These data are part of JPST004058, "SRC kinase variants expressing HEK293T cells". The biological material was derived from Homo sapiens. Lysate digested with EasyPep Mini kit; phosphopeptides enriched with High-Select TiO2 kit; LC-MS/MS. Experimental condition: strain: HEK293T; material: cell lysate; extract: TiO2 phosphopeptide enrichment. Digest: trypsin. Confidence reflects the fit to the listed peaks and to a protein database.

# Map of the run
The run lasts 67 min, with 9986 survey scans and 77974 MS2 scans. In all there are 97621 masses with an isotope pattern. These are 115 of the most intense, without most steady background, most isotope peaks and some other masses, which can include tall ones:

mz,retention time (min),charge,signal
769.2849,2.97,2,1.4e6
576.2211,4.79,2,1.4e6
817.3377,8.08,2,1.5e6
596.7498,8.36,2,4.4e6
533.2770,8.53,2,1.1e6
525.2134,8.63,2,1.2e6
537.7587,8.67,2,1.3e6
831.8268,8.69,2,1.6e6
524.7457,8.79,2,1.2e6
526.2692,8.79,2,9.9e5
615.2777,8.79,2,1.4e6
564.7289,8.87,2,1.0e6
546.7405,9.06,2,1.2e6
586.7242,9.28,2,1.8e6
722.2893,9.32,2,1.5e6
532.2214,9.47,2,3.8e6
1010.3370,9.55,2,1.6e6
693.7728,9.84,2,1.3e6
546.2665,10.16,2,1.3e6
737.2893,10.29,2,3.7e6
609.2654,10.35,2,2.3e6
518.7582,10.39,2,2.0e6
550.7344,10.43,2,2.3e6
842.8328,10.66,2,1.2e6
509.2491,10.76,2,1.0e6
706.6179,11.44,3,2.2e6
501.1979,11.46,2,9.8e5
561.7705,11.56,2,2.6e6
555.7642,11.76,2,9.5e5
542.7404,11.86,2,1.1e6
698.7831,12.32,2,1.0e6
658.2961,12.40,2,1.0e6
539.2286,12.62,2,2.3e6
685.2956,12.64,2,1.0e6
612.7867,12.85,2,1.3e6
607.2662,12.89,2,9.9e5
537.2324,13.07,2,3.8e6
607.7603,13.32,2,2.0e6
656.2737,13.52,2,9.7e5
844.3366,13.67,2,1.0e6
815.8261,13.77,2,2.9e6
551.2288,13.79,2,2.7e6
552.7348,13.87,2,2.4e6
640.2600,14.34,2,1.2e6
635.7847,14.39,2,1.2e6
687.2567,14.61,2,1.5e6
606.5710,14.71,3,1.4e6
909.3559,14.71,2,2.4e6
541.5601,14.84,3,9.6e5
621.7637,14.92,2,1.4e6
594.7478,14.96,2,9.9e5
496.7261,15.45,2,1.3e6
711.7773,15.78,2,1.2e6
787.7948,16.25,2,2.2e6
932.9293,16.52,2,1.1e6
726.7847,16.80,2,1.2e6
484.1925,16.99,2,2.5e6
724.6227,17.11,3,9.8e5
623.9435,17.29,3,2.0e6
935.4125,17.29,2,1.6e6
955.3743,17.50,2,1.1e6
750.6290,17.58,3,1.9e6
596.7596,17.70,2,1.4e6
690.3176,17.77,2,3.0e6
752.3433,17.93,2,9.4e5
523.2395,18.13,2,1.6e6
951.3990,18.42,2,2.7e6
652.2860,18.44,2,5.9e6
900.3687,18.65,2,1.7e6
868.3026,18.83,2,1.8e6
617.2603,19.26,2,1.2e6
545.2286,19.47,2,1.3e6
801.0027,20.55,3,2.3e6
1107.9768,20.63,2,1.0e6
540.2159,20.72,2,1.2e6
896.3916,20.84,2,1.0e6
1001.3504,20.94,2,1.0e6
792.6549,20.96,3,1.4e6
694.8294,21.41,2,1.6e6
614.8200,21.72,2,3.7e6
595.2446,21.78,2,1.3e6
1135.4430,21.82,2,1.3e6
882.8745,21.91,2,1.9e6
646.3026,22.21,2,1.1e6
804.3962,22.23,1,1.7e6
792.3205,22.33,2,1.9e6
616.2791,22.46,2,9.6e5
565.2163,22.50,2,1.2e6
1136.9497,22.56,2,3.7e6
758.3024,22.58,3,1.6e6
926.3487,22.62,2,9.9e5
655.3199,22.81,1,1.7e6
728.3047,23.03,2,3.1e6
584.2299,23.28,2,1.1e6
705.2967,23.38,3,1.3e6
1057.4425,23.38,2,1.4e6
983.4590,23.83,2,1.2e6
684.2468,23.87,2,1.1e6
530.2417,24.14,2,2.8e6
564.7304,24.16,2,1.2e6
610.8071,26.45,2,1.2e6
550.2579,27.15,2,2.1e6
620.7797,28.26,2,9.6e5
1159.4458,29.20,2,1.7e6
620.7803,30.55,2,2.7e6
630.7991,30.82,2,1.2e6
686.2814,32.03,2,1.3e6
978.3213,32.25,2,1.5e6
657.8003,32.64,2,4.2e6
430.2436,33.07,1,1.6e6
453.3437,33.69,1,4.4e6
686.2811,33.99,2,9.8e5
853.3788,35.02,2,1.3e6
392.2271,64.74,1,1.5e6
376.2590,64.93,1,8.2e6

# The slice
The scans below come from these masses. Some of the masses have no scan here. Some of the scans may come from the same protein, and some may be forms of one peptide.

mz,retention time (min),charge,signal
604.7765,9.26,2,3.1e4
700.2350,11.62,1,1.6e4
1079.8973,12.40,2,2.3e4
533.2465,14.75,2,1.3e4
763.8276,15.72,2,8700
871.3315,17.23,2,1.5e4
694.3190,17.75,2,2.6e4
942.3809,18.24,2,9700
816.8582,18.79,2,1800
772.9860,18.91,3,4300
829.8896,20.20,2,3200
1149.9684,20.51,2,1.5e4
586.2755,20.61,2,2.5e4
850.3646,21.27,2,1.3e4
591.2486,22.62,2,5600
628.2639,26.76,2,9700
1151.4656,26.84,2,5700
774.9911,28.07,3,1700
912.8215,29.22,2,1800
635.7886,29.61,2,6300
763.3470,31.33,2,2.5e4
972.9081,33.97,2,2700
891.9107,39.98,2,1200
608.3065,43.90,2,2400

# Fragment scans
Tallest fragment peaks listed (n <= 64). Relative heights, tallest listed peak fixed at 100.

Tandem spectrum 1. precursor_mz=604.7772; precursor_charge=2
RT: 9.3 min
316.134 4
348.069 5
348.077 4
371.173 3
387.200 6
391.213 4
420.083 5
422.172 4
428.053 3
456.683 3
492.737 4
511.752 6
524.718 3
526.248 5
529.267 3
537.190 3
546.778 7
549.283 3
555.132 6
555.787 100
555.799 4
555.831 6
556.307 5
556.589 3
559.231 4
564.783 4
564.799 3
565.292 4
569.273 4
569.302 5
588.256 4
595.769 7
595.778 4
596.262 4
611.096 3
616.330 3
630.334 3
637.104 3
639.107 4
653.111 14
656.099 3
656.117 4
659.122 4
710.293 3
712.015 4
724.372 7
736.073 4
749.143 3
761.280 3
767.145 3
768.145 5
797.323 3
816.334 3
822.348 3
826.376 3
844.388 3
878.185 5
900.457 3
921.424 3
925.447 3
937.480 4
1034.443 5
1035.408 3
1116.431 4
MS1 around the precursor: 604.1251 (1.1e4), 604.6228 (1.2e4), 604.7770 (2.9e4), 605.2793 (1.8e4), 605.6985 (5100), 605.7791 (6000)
Suggested sequence: APVSGSRS[Phospho]PDR (favoured, 75%); APVSGS[Phospho]RSPDR (outside chance, 15%); something else (outside chance, 10%)
From: NF-kappa-B-activating protein (NKAP, Q8N5F7)
Fragment assignments for the leading candidate:
387.200,y3
555.787,precursor-H3PO4^2
595.769,precursor-H2O^2
596.262,precursor-NH3^2
710.293,y5
724.372,b8-H3PO4
797.323,y6
822.348,b8
1034.443,b10

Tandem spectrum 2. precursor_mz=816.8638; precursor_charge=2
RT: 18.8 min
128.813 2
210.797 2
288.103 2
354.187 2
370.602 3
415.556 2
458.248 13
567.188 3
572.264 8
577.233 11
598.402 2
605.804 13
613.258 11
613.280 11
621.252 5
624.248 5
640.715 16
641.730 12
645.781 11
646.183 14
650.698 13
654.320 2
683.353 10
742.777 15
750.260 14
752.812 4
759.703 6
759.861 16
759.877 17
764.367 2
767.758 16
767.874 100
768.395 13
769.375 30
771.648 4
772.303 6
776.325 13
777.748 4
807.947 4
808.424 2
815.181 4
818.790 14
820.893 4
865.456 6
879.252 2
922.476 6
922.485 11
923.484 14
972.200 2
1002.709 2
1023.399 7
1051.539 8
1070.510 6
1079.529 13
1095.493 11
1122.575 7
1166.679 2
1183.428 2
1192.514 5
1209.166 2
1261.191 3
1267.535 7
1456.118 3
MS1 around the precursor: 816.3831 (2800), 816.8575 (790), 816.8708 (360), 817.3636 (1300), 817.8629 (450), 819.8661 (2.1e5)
Suggested sequence: GTGGAS[Phospho]AEGGPTGLAHGR (favoured, 75%); GT[Phospho]GGASAEGGPTGLAHGR (outside chance, 15%)
From: Zinc finger protein 503 (ZNF503, Q96F45)
Fragment assignments for the leading candidate:
613.258,b8-H3PO4
750.260,b9-H2O
767.874,precursor-H3PO4^2
865.456,y9
922.485,y10
1051.539,y11
1095.493,b14-H3PO4
1122.575,y12

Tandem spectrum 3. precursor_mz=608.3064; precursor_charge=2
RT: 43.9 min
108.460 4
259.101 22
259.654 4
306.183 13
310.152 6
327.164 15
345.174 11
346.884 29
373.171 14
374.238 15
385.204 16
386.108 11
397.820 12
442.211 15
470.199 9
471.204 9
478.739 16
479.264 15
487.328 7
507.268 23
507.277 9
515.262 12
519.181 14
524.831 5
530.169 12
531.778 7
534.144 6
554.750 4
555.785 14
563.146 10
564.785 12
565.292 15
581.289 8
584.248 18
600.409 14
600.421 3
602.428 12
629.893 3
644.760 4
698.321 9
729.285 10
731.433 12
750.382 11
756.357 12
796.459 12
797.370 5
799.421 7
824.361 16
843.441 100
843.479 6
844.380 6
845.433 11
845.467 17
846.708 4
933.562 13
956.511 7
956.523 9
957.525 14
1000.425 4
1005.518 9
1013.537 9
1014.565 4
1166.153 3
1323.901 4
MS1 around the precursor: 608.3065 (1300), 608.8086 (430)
Suggested sequence: SDGIY[Phospho]IINLK (secure, 99%)
From: Small ribosomal subunit protein uS2B (RPSA2, A0A8I5KQE6) (or a close relative)
Fragment assignments:
345.174,a4
373.171,b4
374.238,y3
487.328,y4
507.277,y8^2
555.785,y9-H2O^2
564.785,y9^2
565.292,y9^2 M+1
584.248,internal Y[Phospho]IIN
600.409,y5
729.285,b6
824.361,b7-H2O
843.441,y6
956.523,y7
1013.537,y8

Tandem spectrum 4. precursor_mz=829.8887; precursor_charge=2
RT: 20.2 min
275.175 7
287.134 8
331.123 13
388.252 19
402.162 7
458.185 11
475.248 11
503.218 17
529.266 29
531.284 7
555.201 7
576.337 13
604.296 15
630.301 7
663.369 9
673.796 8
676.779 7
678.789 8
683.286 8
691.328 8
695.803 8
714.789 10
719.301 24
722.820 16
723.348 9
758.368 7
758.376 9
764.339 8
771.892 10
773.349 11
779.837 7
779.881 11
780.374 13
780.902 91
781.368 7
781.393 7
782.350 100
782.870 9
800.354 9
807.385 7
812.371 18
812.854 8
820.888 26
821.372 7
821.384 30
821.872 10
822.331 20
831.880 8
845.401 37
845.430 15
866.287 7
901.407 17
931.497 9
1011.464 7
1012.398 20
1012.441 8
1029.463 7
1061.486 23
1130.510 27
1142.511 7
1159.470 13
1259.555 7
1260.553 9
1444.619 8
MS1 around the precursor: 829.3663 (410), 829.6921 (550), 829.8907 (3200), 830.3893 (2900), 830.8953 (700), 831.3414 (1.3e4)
Suggested sequence: LTANETQS[Phospho]ASSTLQK (favoured, 80%); LTANETQSAS[Phospho]STLQK (outside chance, 20%)
From: a variant or close relative of Mitogen-activated protein kinase kinase kinase kinase 4 (MAP4K4, O95819)
Fragment assignments for the leading candidate:
275.175,y2
287.134,internal TAN
388.252,y3
529.266,b5
576.337,y5
630.301,b6
663.369,y6
678.789,y12-NH3^2
722.820,y13^2
758.368,b7
764.339,y14-H2O^2
773.349,y14^2
780.902,precursor-H3PO4^2
820.888,precursor-H2O^2
821.372,precursor-NH3^2
821.384,precursor-H2O^2 M+1
821.872,precursor-NH3^2 M+1
901.407,y8
931.497,y9-H3PO4
1011.464,y9-H2O
1012.441,y9-NH3
1029.463,y9
1130.510,y10
1259.555,y11
1260.553,y11 M+1
1444.619,y13

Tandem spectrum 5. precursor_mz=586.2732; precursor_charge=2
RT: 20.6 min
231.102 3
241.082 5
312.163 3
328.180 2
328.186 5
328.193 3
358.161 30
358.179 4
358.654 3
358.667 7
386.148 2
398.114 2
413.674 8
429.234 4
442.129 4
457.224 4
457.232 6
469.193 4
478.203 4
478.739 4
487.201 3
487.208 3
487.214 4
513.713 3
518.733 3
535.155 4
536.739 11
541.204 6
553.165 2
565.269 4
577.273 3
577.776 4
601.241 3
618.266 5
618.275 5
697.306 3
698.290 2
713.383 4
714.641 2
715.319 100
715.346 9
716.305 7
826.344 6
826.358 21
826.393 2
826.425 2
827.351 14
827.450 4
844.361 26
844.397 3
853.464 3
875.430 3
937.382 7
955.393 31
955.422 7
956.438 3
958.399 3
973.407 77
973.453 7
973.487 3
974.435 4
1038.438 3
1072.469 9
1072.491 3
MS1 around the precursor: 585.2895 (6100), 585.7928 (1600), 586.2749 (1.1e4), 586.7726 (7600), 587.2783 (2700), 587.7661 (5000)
Suggested sequence: VVEEPY[Phospho]TVR (secure, 99%)
From: Clustered mitochondria protein homolog (CLUH, O75153)
Fragment assignments:
328.186,b3
358.161,y5^2
413.674,y6-H2O^2
429.234,a4
457.232,b4
478.203,y7-H2O^2
487.208,y7^2
536.739,y8^2
541.204,internal PY[Phospho]TV
577.273,precursor-H2O^2
601.241,y4-NH3
618.266,y4
697.306,y5-H2O
698.290,y5-NH3
715.319,y5
826.344,y6-H2O
844.361,y6
955.393,y7-H2O
973.407,y7
1072.469,y8

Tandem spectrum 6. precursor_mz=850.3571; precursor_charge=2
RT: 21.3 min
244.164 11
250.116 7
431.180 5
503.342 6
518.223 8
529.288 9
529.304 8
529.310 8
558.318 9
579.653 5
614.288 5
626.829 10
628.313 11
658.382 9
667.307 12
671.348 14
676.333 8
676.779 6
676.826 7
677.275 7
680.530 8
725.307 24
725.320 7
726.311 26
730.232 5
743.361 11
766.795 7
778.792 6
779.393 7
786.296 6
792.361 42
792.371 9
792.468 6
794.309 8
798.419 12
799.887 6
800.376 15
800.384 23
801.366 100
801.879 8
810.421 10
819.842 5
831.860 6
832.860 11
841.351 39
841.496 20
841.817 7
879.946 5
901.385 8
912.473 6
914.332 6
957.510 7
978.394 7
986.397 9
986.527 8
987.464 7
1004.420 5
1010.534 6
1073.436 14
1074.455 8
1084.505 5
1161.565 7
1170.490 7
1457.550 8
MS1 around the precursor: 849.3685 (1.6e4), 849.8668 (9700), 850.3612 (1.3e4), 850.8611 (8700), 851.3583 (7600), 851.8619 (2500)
Suggested sequence: YSPTS[Phospho]PKYS[Phospho]PTSPK (favoured, 80%); YSPT[Phospho]SPKYS[Phospho]PTSPK (outside chance, 10%)
From: DNA-directed RNA polymerase II subunit RPB1 (POLR2A, P24928)
Fragment assignments for the leading candidate:
244.164,y2
518.223,b5-H3PO4
529.304,y5
676.779,y11^2
677.275,y11^2 M+1
725.307,y12^2
743.361,b7-H3PO4
801.366,precursor-H3PO4^2
841.351,b7
986.397,b8-H2O
986.527,y9-H3PO4
987.464,y8
1004.420,b8
1073.436,b9-H3PO4
1084.505,y9
1170.490,b10-H3PO4

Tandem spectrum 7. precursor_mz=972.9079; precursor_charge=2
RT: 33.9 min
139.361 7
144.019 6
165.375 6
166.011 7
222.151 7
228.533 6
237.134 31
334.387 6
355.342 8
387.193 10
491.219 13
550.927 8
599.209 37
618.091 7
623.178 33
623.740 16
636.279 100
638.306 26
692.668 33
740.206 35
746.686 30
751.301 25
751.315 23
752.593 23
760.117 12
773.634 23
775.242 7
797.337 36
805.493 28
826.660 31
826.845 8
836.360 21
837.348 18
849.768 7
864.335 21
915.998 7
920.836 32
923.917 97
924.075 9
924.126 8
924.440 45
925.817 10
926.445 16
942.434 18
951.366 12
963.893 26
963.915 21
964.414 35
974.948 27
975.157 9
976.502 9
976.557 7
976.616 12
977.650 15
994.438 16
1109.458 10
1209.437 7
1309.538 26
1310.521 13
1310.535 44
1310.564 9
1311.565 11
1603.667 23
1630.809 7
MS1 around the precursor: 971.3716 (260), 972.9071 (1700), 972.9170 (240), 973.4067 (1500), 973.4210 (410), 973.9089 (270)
Suggested sequence: [Gln->pyro-Glu]-QLEHVMDSAAEDPQS[Phospho]PK (probable, 90%)
From: Kinesin-like protein KIF15 (KIF15, Q9NS87)
Fragment assignments:
491.219,b4
636.279,y5
751.301,y6
836.360,b7
923.917,precursor-H3PO4^2
924.440,y9-H3PO4
951.366,y8
963.893,precursor-H2O^2
994.438,b9
1109.458,y10
1309.538,b12
1603.667,b15-H3PO4

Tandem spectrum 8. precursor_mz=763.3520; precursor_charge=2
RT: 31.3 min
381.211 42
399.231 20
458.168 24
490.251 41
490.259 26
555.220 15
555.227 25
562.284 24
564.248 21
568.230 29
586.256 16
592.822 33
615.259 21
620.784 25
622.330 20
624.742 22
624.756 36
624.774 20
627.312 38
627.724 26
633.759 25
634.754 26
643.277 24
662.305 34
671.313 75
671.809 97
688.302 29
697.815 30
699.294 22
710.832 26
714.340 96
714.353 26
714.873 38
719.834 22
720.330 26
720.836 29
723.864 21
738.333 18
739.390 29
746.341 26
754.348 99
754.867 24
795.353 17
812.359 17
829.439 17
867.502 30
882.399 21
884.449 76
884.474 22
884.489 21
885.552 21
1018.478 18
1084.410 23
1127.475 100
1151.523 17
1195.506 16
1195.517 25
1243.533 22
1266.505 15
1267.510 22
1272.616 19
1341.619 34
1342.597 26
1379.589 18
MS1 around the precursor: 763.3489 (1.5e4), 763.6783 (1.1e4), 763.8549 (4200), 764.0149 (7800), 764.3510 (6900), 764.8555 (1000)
Suggested sequence: SPTLY[Phospho]GISHDDLK (secure, 99%)
From: U5 small nuclear ribonucleoprotein 200 kDa helicase (SNRNP200, O75643)
Fragment assignments:
381.211,b4-H2O
399.231,b4
458.168,internal TLY[Phospho]
490.251,y4
555.220,internal PTLY[Phospho]
555.227,y9-H2O^2
564.248,y9^2
620.784,y10^2
624.756,b11-H2O^2
627.312,y5
633.759,b11^2
662.305,y11-H2O^2
671.313,y11^2
671.809,y11^2 M+1
710.832,y12-H2O^2
714.340,y6
714.353,precursor-H3PO4^2
719.834,y12^2
720.330,y12^2 M+1
720.836,y12^2 M+2
754.348,precursor-H2O^2
812.359,b7
884.449,y8
1127.475,y9
1266.505,b11
1267.510,b11 M+1
1341.619,y11
1379.589,b12

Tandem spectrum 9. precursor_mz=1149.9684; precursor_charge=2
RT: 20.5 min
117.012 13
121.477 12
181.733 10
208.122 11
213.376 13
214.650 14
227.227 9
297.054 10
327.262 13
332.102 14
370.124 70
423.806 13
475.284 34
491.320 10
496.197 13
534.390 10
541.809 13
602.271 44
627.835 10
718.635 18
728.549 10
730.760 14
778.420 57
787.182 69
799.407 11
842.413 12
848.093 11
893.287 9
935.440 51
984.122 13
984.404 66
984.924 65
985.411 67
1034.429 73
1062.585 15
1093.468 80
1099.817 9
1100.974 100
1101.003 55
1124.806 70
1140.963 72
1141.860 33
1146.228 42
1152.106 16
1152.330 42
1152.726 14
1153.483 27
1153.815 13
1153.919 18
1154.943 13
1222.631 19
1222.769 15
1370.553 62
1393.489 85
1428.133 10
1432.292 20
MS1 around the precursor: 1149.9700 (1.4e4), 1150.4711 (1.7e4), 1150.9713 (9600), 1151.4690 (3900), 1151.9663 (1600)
Suggested sequence: SEDPPGQEAGSEEEGS[Phospho]SASGLAK (outside chance, 30%); SEDPPGQEAGSEEEGSS[Phospho]ASGLAK (outside chance, 25%); something else (uncertain, 45%)
From: Clustered mitochondria protein homolog (CLUH, O75153), if the peptide is right
Fragment assignments for the leading candidate:
475.284,y5
935.440,y20-H3PO4^2
984.404,y20^2
1100.974,precursor-H3PO4^2
1140.963,precursor-H2O^2
1370.553,y14-H2O

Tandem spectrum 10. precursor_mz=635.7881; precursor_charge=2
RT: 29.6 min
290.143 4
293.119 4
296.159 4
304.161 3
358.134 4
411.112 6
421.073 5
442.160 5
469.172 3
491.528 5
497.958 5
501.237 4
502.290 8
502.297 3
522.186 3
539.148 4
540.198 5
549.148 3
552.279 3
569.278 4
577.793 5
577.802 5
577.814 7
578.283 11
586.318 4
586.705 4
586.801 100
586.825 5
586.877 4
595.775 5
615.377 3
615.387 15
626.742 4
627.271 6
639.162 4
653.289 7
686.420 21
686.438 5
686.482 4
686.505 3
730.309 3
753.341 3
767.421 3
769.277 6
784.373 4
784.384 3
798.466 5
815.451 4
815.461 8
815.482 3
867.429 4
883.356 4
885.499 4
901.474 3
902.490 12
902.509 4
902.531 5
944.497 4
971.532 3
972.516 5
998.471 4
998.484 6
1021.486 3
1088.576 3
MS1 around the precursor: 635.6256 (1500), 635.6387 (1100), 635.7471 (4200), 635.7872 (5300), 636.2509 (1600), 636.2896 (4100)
Suggested sequence: S[Phospho]NSSEALLVDR (favoured, 75%); SNS[Phospho]SEALLVDR (outside chance, 25%)
From: Coiled-coil domain-containing protein 120 (CCDC120, Q96HB5)
Fragment assignments for the leading candidate:
290.143,y2
358.134,b4-H3PO4
502.297,y4
552.279,y10^2
586.801,precursor-H3PO4^2
615.387,y5
627.271,precursor-NH3^2
639.162,b6-NH3
686.420,y6
769.277,b7
784.384,b8-H3PO4
815.461,y7
902.490,y8
998.484,b10-H3PO4

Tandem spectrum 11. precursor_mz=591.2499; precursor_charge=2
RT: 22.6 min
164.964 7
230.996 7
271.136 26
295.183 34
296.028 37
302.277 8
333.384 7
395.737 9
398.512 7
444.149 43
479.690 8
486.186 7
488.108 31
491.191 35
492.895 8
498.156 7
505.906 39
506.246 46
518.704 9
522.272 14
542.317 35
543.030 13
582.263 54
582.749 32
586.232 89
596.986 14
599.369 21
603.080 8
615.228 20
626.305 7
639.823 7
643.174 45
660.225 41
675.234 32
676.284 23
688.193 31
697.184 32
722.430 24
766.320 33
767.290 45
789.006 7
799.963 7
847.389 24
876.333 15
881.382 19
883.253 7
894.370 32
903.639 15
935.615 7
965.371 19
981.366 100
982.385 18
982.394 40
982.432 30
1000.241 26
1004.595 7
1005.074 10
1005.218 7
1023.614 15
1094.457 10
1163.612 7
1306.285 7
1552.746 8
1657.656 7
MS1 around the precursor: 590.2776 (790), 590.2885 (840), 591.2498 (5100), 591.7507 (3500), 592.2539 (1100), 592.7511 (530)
Suggested sequence: SLSEY[Phospho]NNFK (probable, 90%)
From: DNA-directed RNA polymerase II subunit RPB1 (POLR2A, P24928)
Fragment assignments:
491.191,y7^2
522.272,y4
660.225,b5
876.333,y6-H2O
981.366,y7
1094.457,y8

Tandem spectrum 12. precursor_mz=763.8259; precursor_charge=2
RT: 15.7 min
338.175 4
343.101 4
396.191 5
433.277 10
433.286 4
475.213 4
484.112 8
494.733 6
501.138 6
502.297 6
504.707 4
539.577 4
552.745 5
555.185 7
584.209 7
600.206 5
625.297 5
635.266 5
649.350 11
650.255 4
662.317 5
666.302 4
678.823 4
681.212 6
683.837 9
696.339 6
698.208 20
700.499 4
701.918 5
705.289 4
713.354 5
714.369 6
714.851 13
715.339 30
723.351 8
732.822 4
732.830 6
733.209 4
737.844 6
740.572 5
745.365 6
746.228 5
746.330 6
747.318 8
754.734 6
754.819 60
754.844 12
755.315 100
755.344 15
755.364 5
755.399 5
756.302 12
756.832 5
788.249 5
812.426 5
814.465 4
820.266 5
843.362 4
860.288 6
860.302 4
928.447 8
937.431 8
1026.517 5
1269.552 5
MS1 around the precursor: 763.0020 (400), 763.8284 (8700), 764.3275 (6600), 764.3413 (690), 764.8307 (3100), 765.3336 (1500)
Suggested sequence: QEY[Phospho]VDYSESAKK (secure, 99%)
From: H/ACA ribonucleoprotein complex subunit DKC1 (DKC1, O60832)
Fragment assignments:
433.277,y4
484.112,b3-NH3
501.138,b3
600.206,b4
635.266,y10^2
649.350,y6
698.208,b5-NH3
754.819,precursor-H2O^2
755.315,precursor-NH3^2
812.426,y7
860.288,b6-H2O
1026.517,y9
1269.552,y10

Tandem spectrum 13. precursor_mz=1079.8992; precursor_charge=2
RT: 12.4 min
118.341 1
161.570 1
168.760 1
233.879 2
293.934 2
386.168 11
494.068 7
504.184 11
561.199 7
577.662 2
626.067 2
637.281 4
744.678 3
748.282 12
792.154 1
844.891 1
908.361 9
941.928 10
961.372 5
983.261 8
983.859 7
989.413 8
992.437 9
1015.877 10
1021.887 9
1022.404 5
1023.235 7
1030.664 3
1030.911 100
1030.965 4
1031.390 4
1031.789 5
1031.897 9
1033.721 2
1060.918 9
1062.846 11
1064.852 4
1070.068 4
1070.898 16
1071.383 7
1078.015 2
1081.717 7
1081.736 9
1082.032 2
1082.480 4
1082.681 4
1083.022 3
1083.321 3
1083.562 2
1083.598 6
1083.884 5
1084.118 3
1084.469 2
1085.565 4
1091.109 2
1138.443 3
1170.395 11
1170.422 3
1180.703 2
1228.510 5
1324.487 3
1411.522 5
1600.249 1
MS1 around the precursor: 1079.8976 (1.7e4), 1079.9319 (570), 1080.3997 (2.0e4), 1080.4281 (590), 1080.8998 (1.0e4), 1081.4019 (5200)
Suggested sequence: not identified

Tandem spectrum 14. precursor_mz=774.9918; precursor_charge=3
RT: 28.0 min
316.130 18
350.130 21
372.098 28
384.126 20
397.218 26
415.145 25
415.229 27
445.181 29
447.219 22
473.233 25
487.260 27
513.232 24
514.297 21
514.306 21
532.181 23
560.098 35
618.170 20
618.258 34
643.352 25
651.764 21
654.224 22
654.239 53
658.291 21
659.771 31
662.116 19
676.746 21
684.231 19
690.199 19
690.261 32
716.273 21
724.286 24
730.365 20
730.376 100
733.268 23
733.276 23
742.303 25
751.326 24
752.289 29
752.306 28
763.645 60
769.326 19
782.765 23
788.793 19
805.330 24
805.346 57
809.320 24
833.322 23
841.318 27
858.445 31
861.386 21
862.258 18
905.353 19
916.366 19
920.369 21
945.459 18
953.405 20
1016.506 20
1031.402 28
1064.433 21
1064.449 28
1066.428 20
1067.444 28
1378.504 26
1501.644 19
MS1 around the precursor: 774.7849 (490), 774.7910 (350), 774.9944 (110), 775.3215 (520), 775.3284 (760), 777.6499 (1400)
Suggested sequence: EDASAEDSC[Carbamidomethyl]AEAAASGAADGATAPK (uncertain, 60%); something else (uncertain, 40%)
From: IQ motif and SEC7 domain-containing protein 3 (IQSEC3, Q9UPP2), if the peptide is right
Fragment assignments:
473.233,y11^2
730.376,y8
751.326,y17-NH3^2
769.326,precursor-NH3^3
858.445,y10
945.459,y11
1016.506,y12
1378.504,b14
1501.644,y17-NH3

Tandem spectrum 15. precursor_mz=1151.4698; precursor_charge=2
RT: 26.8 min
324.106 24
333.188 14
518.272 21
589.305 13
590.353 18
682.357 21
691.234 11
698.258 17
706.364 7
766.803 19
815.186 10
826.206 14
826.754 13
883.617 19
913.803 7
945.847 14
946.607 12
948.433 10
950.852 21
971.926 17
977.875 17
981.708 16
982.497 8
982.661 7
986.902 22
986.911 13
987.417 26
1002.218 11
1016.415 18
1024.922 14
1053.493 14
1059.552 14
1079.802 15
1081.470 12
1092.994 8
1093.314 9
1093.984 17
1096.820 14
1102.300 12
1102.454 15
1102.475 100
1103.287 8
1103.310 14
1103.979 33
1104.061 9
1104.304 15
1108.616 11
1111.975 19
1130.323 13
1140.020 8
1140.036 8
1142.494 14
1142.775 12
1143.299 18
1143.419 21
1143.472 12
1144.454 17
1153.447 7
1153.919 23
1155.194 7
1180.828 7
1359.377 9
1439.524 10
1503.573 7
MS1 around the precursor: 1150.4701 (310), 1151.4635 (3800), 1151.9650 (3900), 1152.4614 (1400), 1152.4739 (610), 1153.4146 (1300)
Suggested sequence: S[Phospho]RTS[Phospho]VQT[Phospho]EDDQLIAGQSAR (outside chance, 15%); S[Phospho]RT[Phospho]S[Phospho]VQTEDDQLIAGQSAR (outside chance, 15%); S[Phospho]RT[Phospho]SVQT[Phospho]EDDQLIAGQSAR (outside chance, 5%); something else (favoured, 65%)
From: Catenin alpha-1 (CTNNA1, P35221) (or a close relative), if the peptide is right
Fragment assignments for the leading candidate:
324.106,b2
333.188,y3
518.272,y5
589.305,y6
691.234,b5
1102.475,precursor-H3PO4^2
1359.377,b10

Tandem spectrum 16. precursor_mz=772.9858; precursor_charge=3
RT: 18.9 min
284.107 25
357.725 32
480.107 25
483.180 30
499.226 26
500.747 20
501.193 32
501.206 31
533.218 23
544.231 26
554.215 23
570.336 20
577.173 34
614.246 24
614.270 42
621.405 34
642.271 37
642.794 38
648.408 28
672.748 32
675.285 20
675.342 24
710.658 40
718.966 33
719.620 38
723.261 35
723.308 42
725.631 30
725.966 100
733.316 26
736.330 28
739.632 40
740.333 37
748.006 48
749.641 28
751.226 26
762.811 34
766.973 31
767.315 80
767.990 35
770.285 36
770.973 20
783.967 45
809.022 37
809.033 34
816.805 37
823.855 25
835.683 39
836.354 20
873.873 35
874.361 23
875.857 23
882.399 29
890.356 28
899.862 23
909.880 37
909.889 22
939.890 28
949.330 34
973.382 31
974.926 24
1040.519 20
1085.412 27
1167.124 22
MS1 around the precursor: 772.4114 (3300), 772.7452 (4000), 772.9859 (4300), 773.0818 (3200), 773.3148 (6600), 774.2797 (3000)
Suggested sequence: AAGDGEATTPEERES[Phospho]PTVS[Phospho]PR (uncertain, 55%); AAGDGEATT[Phospho]PEERESPTVS[Phospho]PR (outside chance, 10%); AAGDGEAT[Phospho]TPEERESPTVS[Phospho]PR (outside chance, 5%); AAGDGEATTPEERES[Phospho]PT[Phospho]VSPR (outside chance, 5%); something else (outside chance, 25%)
From: Alpha-protein kinase 3 (ALPK3, Q96L96), if the peptide is right
Fragment assignments for the leading candidate:
483.180,b6-H2O
501.193,b6
554.215,b7-H2O
766.973,precursor-H2O^3
767.315,precursor-NH3^3
890.356,b17^2
939.890,b18^2

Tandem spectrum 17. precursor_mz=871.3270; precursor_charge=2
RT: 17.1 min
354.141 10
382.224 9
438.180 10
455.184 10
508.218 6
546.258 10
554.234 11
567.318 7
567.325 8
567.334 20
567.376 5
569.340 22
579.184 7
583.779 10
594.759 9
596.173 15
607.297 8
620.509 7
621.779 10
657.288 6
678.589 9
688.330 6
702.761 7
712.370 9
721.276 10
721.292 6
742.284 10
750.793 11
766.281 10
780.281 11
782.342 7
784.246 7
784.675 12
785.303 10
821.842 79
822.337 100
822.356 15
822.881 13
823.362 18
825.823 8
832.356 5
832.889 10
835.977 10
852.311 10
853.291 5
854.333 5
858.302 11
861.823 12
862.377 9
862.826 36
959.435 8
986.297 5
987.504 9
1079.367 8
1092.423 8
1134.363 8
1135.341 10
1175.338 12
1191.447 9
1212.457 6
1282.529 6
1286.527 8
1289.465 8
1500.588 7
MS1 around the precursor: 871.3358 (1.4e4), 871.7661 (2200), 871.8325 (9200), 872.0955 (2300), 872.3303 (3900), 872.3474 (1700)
Suggested sequence: unidentified

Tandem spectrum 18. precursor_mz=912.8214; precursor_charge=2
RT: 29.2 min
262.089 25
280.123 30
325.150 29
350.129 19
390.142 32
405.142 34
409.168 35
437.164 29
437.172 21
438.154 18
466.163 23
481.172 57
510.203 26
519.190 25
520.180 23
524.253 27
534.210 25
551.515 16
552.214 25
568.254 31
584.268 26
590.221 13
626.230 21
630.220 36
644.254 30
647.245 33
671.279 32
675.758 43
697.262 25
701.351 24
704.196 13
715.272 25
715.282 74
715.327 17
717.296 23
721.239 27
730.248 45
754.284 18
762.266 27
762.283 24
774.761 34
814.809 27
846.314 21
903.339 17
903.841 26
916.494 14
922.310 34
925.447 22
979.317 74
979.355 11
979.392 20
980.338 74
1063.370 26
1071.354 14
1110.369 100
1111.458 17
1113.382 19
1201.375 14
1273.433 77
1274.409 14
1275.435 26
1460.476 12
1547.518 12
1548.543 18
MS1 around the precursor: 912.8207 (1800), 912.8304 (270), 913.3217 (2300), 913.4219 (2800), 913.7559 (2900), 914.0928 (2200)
Suggested sequence: FMSDAYMGC[Carbamidomethyl]DQEY[Phospho]K (secure, 99%)
From: U5 small nuclear ribonucleoprotein 200 kDa helicase (SNRNP200, O75643)
Fragment assignments:
390.142,y2
405.142,internal MSDA
437.164,internal SDAY
481.172,b4
519.190,y3
534.210,b5-H2O
552.214,b5
630.220,y4-NH3
647.245,y4
697.262,b6-H2O
715.272,b6
721.239,y11-H2O^2
730.248,y11^2
762.266,y5
846.314,b7
903.339,b8
922.310,y6
979.317,y7
1063.370,b9
1110.369,y8
1273.433,y9

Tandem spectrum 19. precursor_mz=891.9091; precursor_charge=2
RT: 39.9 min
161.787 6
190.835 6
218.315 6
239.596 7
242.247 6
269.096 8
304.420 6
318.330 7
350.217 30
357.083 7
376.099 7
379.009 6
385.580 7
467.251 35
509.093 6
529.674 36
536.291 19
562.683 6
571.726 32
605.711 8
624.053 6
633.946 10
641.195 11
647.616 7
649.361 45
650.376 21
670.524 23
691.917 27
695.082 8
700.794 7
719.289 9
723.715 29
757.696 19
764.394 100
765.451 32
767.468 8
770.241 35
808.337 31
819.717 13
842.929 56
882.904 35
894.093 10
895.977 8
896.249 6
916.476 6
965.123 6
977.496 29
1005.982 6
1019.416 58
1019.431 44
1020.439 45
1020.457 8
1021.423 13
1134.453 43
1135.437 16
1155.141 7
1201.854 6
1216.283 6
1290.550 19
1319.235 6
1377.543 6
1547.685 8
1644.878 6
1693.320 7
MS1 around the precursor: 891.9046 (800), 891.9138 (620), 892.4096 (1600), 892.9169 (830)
Suggested sequence: HVLDALDPNAY[Phospho]EAFK (probable, 90%)
From: DNA ligase 3 (LIG3, P49916)
Fragment assignments:
350.217,b3
536.291,b5
649.361,b6
700.794,b12-H2O^2
719.289,y5-H2O
764.394,b7
808.337,y6
842.929,precursor-H3PO4^2
882.904,precursor-H2O^2
1019.416,y8
1134.453,y9

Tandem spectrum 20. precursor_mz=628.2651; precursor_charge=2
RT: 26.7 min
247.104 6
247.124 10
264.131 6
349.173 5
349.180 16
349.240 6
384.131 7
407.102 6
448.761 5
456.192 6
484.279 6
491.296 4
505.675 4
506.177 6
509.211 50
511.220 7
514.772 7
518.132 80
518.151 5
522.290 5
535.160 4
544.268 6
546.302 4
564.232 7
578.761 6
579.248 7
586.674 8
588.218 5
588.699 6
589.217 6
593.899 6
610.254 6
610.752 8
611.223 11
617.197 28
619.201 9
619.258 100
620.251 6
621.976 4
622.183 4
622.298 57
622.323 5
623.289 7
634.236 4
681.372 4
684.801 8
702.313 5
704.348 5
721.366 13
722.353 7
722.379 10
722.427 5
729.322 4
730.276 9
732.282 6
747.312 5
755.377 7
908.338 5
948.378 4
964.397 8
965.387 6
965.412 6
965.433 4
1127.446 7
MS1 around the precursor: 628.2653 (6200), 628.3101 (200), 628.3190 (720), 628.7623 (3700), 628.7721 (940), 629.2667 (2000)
Suggested sequence: QYY[Phospho]VLC[Carbamidomethyl]SSR (secure, 98%)
From: ATP-dependent RNA helicase DDX19A (DDX19A, Q9NUU7) (or a close relative)
Fragment assignments:
264.131,a2
349.180,y3
407.102,internal YY[Phospho]
456.192,internal Y[Phospho]VL
509.211,y4
518.132,b3-NH3
535.160,b3
564.232,y8^2
617.197,b4-NH3
619.258,precursor-H2O^2
622.298,y5
634.236,b4
704.348,y6-NH3
721.366,y6
730.276,b5-NH3
747.312,b5
964.397,y7
1127.446,y8

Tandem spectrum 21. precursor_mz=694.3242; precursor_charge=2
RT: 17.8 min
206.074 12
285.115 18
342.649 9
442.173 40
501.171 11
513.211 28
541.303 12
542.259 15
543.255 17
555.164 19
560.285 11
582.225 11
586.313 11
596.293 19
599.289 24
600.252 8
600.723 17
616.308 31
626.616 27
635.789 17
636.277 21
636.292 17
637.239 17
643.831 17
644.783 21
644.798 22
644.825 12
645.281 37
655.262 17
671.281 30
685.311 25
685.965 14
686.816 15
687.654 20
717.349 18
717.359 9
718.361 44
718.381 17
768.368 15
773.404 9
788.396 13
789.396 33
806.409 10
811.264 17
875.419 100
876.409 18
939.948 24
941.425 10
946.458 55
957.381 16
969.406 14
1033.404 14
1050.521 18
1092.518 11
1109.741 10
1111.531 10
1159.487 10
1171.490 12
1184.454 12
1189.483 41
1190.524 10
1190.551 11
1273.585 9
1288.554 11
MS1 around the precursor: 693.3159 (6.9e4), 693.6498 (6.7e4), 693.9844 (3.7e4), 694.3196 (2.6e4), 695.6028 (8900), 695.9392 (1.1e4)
Suggested sequence: VVY[Phospho]ASATGASEPR (probable, 90%)
From: Protein strawberry notch homolog 1 (SBNO1, A3KN83) (or a close relative)
Fragment assignments:
442.173,b3
501.171,internal VY[Phospho]AS
513.211,b4
542.259,y5-NH3
582.225,b5-H2O
599.289,y6-NH3
600.252,b5
616.308,y6
636.277,y12-NH3^2
644.783,y12^2
671.281,b6
685.311,precursor-H2O^2
717.349,y7
788.396,y8
875.419,y9
946.458,y10
969.406,b10-H2O
1171.490,y11-H2O
1189.483,y11
1288.554,y12

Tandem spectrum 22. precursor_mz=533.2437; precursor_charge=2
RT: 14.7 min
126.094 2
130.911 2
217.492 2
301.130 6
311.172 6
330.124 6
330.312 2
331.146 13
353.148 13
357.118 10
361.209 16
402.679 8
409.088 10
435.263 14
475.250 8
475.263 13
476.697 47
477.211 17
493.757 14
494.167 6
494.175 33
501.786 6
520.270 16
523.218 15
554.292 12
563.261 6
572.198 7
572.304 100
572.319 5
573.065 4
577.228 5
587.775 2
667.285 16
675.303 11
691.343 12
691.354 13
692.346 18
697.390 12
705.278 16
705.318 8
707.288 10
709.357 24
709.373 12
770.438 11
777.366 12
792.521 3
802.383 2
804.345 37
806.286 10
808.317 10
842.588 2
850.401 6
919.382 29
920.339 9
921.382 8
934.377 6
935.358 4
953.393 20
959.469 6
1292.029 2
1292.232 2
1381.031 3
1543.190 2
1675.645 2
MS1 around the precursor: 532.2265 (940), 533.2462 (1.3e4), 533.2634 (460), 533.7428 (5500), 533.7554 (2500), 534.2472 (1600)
Suggested sequence: IY[Phospho]HPNVDK (secure, 99%)
From: Ubiquitin-conjugating enzyme E2 N (UBE2N, P61088) (or a close relative)
Fragment assignments:
311.172,internal PNV
353.148,b5^2
357.118,b2
361.209,y3
402.679,b6^2
475.250,y4
476.697,y7^2
494.175,b3
554.292,y5-H2O
572.304,y5
691.354,y6-H2O
692.346,y6-NH3
705.278,b5
709.357,y6
804.345,b6
919.382,b7
934.377,y7-H2O
935.358,y7-NH3

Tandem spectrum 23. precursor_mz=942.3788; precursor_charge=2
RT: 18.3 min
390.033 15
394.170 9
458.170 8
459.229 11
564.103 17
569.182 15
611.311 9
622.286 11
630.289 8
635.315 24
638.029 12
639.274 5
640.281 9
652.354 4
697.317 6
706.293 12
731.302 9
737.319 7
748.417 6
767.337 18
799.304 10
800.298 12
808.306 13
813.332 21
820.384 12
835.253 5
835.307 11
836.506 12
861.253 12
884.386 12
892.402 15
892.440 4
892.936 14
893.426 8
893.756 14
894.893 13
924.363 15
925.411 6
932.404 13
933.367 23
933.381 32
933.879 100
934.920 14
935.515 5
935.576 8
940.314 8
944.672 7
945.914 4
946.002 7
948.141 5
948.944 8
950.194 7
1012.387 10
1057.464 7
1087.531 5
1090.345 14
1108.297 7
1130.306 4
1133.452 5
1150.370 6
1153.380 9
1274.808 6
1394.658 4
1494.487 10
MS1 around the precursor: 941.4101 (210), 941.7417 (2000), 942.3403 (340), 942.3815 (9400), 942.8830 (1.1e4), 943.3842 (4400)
Suggested sequence: EEQSGHS[Phospho]GEEVQLC[Carbamidomethyl]SK (uncertain, 55%); EEQS[Phospho]GHSGEEVQLC[Carbamidomethyl]SK (outside chance, 35%)
From: Putative RNA polymerase II subunit B1 CTD phosphatase RPAP2 (RPAP2, Q8IXW5)
Fragment assignments for the leading candidate:
394.170,y3
635.315,y5
813.332,y14^2
835.253,b7
933.367,precursor-H2O^2
933.879,precursor-NH3^2
1150.370,b10

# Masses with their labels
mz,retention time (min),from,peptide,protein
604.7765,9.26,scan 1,APVSGSRS[Phospho]PDR (site uncertain),NKAP
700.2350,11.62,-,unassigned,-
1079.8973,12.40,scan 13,unassigned,-
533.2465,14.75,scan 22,IY[Phospho]HPNVDK,UBE2N (or a close relative)
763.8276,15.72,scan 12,QEY[Phospho]VDYSESAKK,DKC1
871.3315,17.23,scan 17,unassigned,-
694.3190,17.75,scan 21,VVY[Phospho]ASATGASEPR,SBNO1 (or a close relative)
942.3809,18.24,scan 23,EEQSGHS[Phospho]GEEVQLC[Carbamidomethyl]SK (site uncertain),RPAP2
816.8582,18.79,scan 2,GTGGAS[Phospho]AEGGPTGLAHGR (site uncertain),ZNF503
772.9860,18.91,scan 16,AAGDGEATTPEERES[Phospho]PTVS[Phospho]PR (uncertain),"ALPK3, if the peptide is right"
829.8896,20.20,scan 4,LTANETQS[Phospho]ASSTLQK (site uncertain),a variant or close relative of MAP4K4
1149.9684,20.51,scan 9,SEDPPGQEAGSEEEGS[Phospho]SASGLAK (only a guess),"CLUH, if the peptide is right"
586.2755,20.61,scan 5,VVEEPY[Phospho]TVR,CLUH
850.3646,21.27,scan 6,YSPTS[Phospho]PKYS[Phospho]PTSPK (site uncertain),POLR2A
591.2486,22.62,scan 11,SLSEY[Phospho]NNFK,POLR2A
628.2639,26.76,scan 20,QYY[Phospho]VLC[Carbamidomethyl]SSR,DDX19A (or a close relative)
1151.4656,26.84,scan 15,S[Phospho]RTS[Phospho]VQT[Phospho]EDDQLIAGQSAR (only a guess),"CTNNA1 (or a close relative), if the peptide is right"
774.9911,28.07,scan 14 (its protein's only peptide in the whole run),EDASAEDSC[Carbamidomethyl]AEAAASGAADGATAPK (uncertain),"IQSEC3, if the peptide is right (rests on one peptide)"
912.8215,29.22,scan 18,FMSDAYMGC[Carbamidomethyl]DQEY[Phospho]K,SNRNP200
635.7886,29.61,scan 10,S[Phospho]NSSEALLVDR (site uncertain),CCDC120
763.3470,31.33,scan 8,SPTLY[Phospho]GISHDDLK,SNRNP200
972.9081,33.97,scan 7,[Gln->pyro-Glu]-QLEHVMDSAAEDPQS[Phospho]PK,KIF15
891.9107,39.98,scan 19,HVLDALDPNAY[Phospho]EAFK,LIG3
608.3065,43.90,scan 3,SDGIY[Phospho]IINLK,RPSA2 (or a close relative)

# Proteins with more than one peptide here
- Scans 6 and 11: 2 peptides of DNA-directed RNA polymerase II subunit RPB1 (POLR2A, P24928). These scans cover residues 759-767 and 1860-1873 of its 1970 residues.
- Scans 8 and 18: 2 peptides of U5 small nuclear ribonucleoprotein 200 kDa helicase (SNRNP200, O75643). These scans cover residues 932-944 and 2108-2121 of its 2136 residues.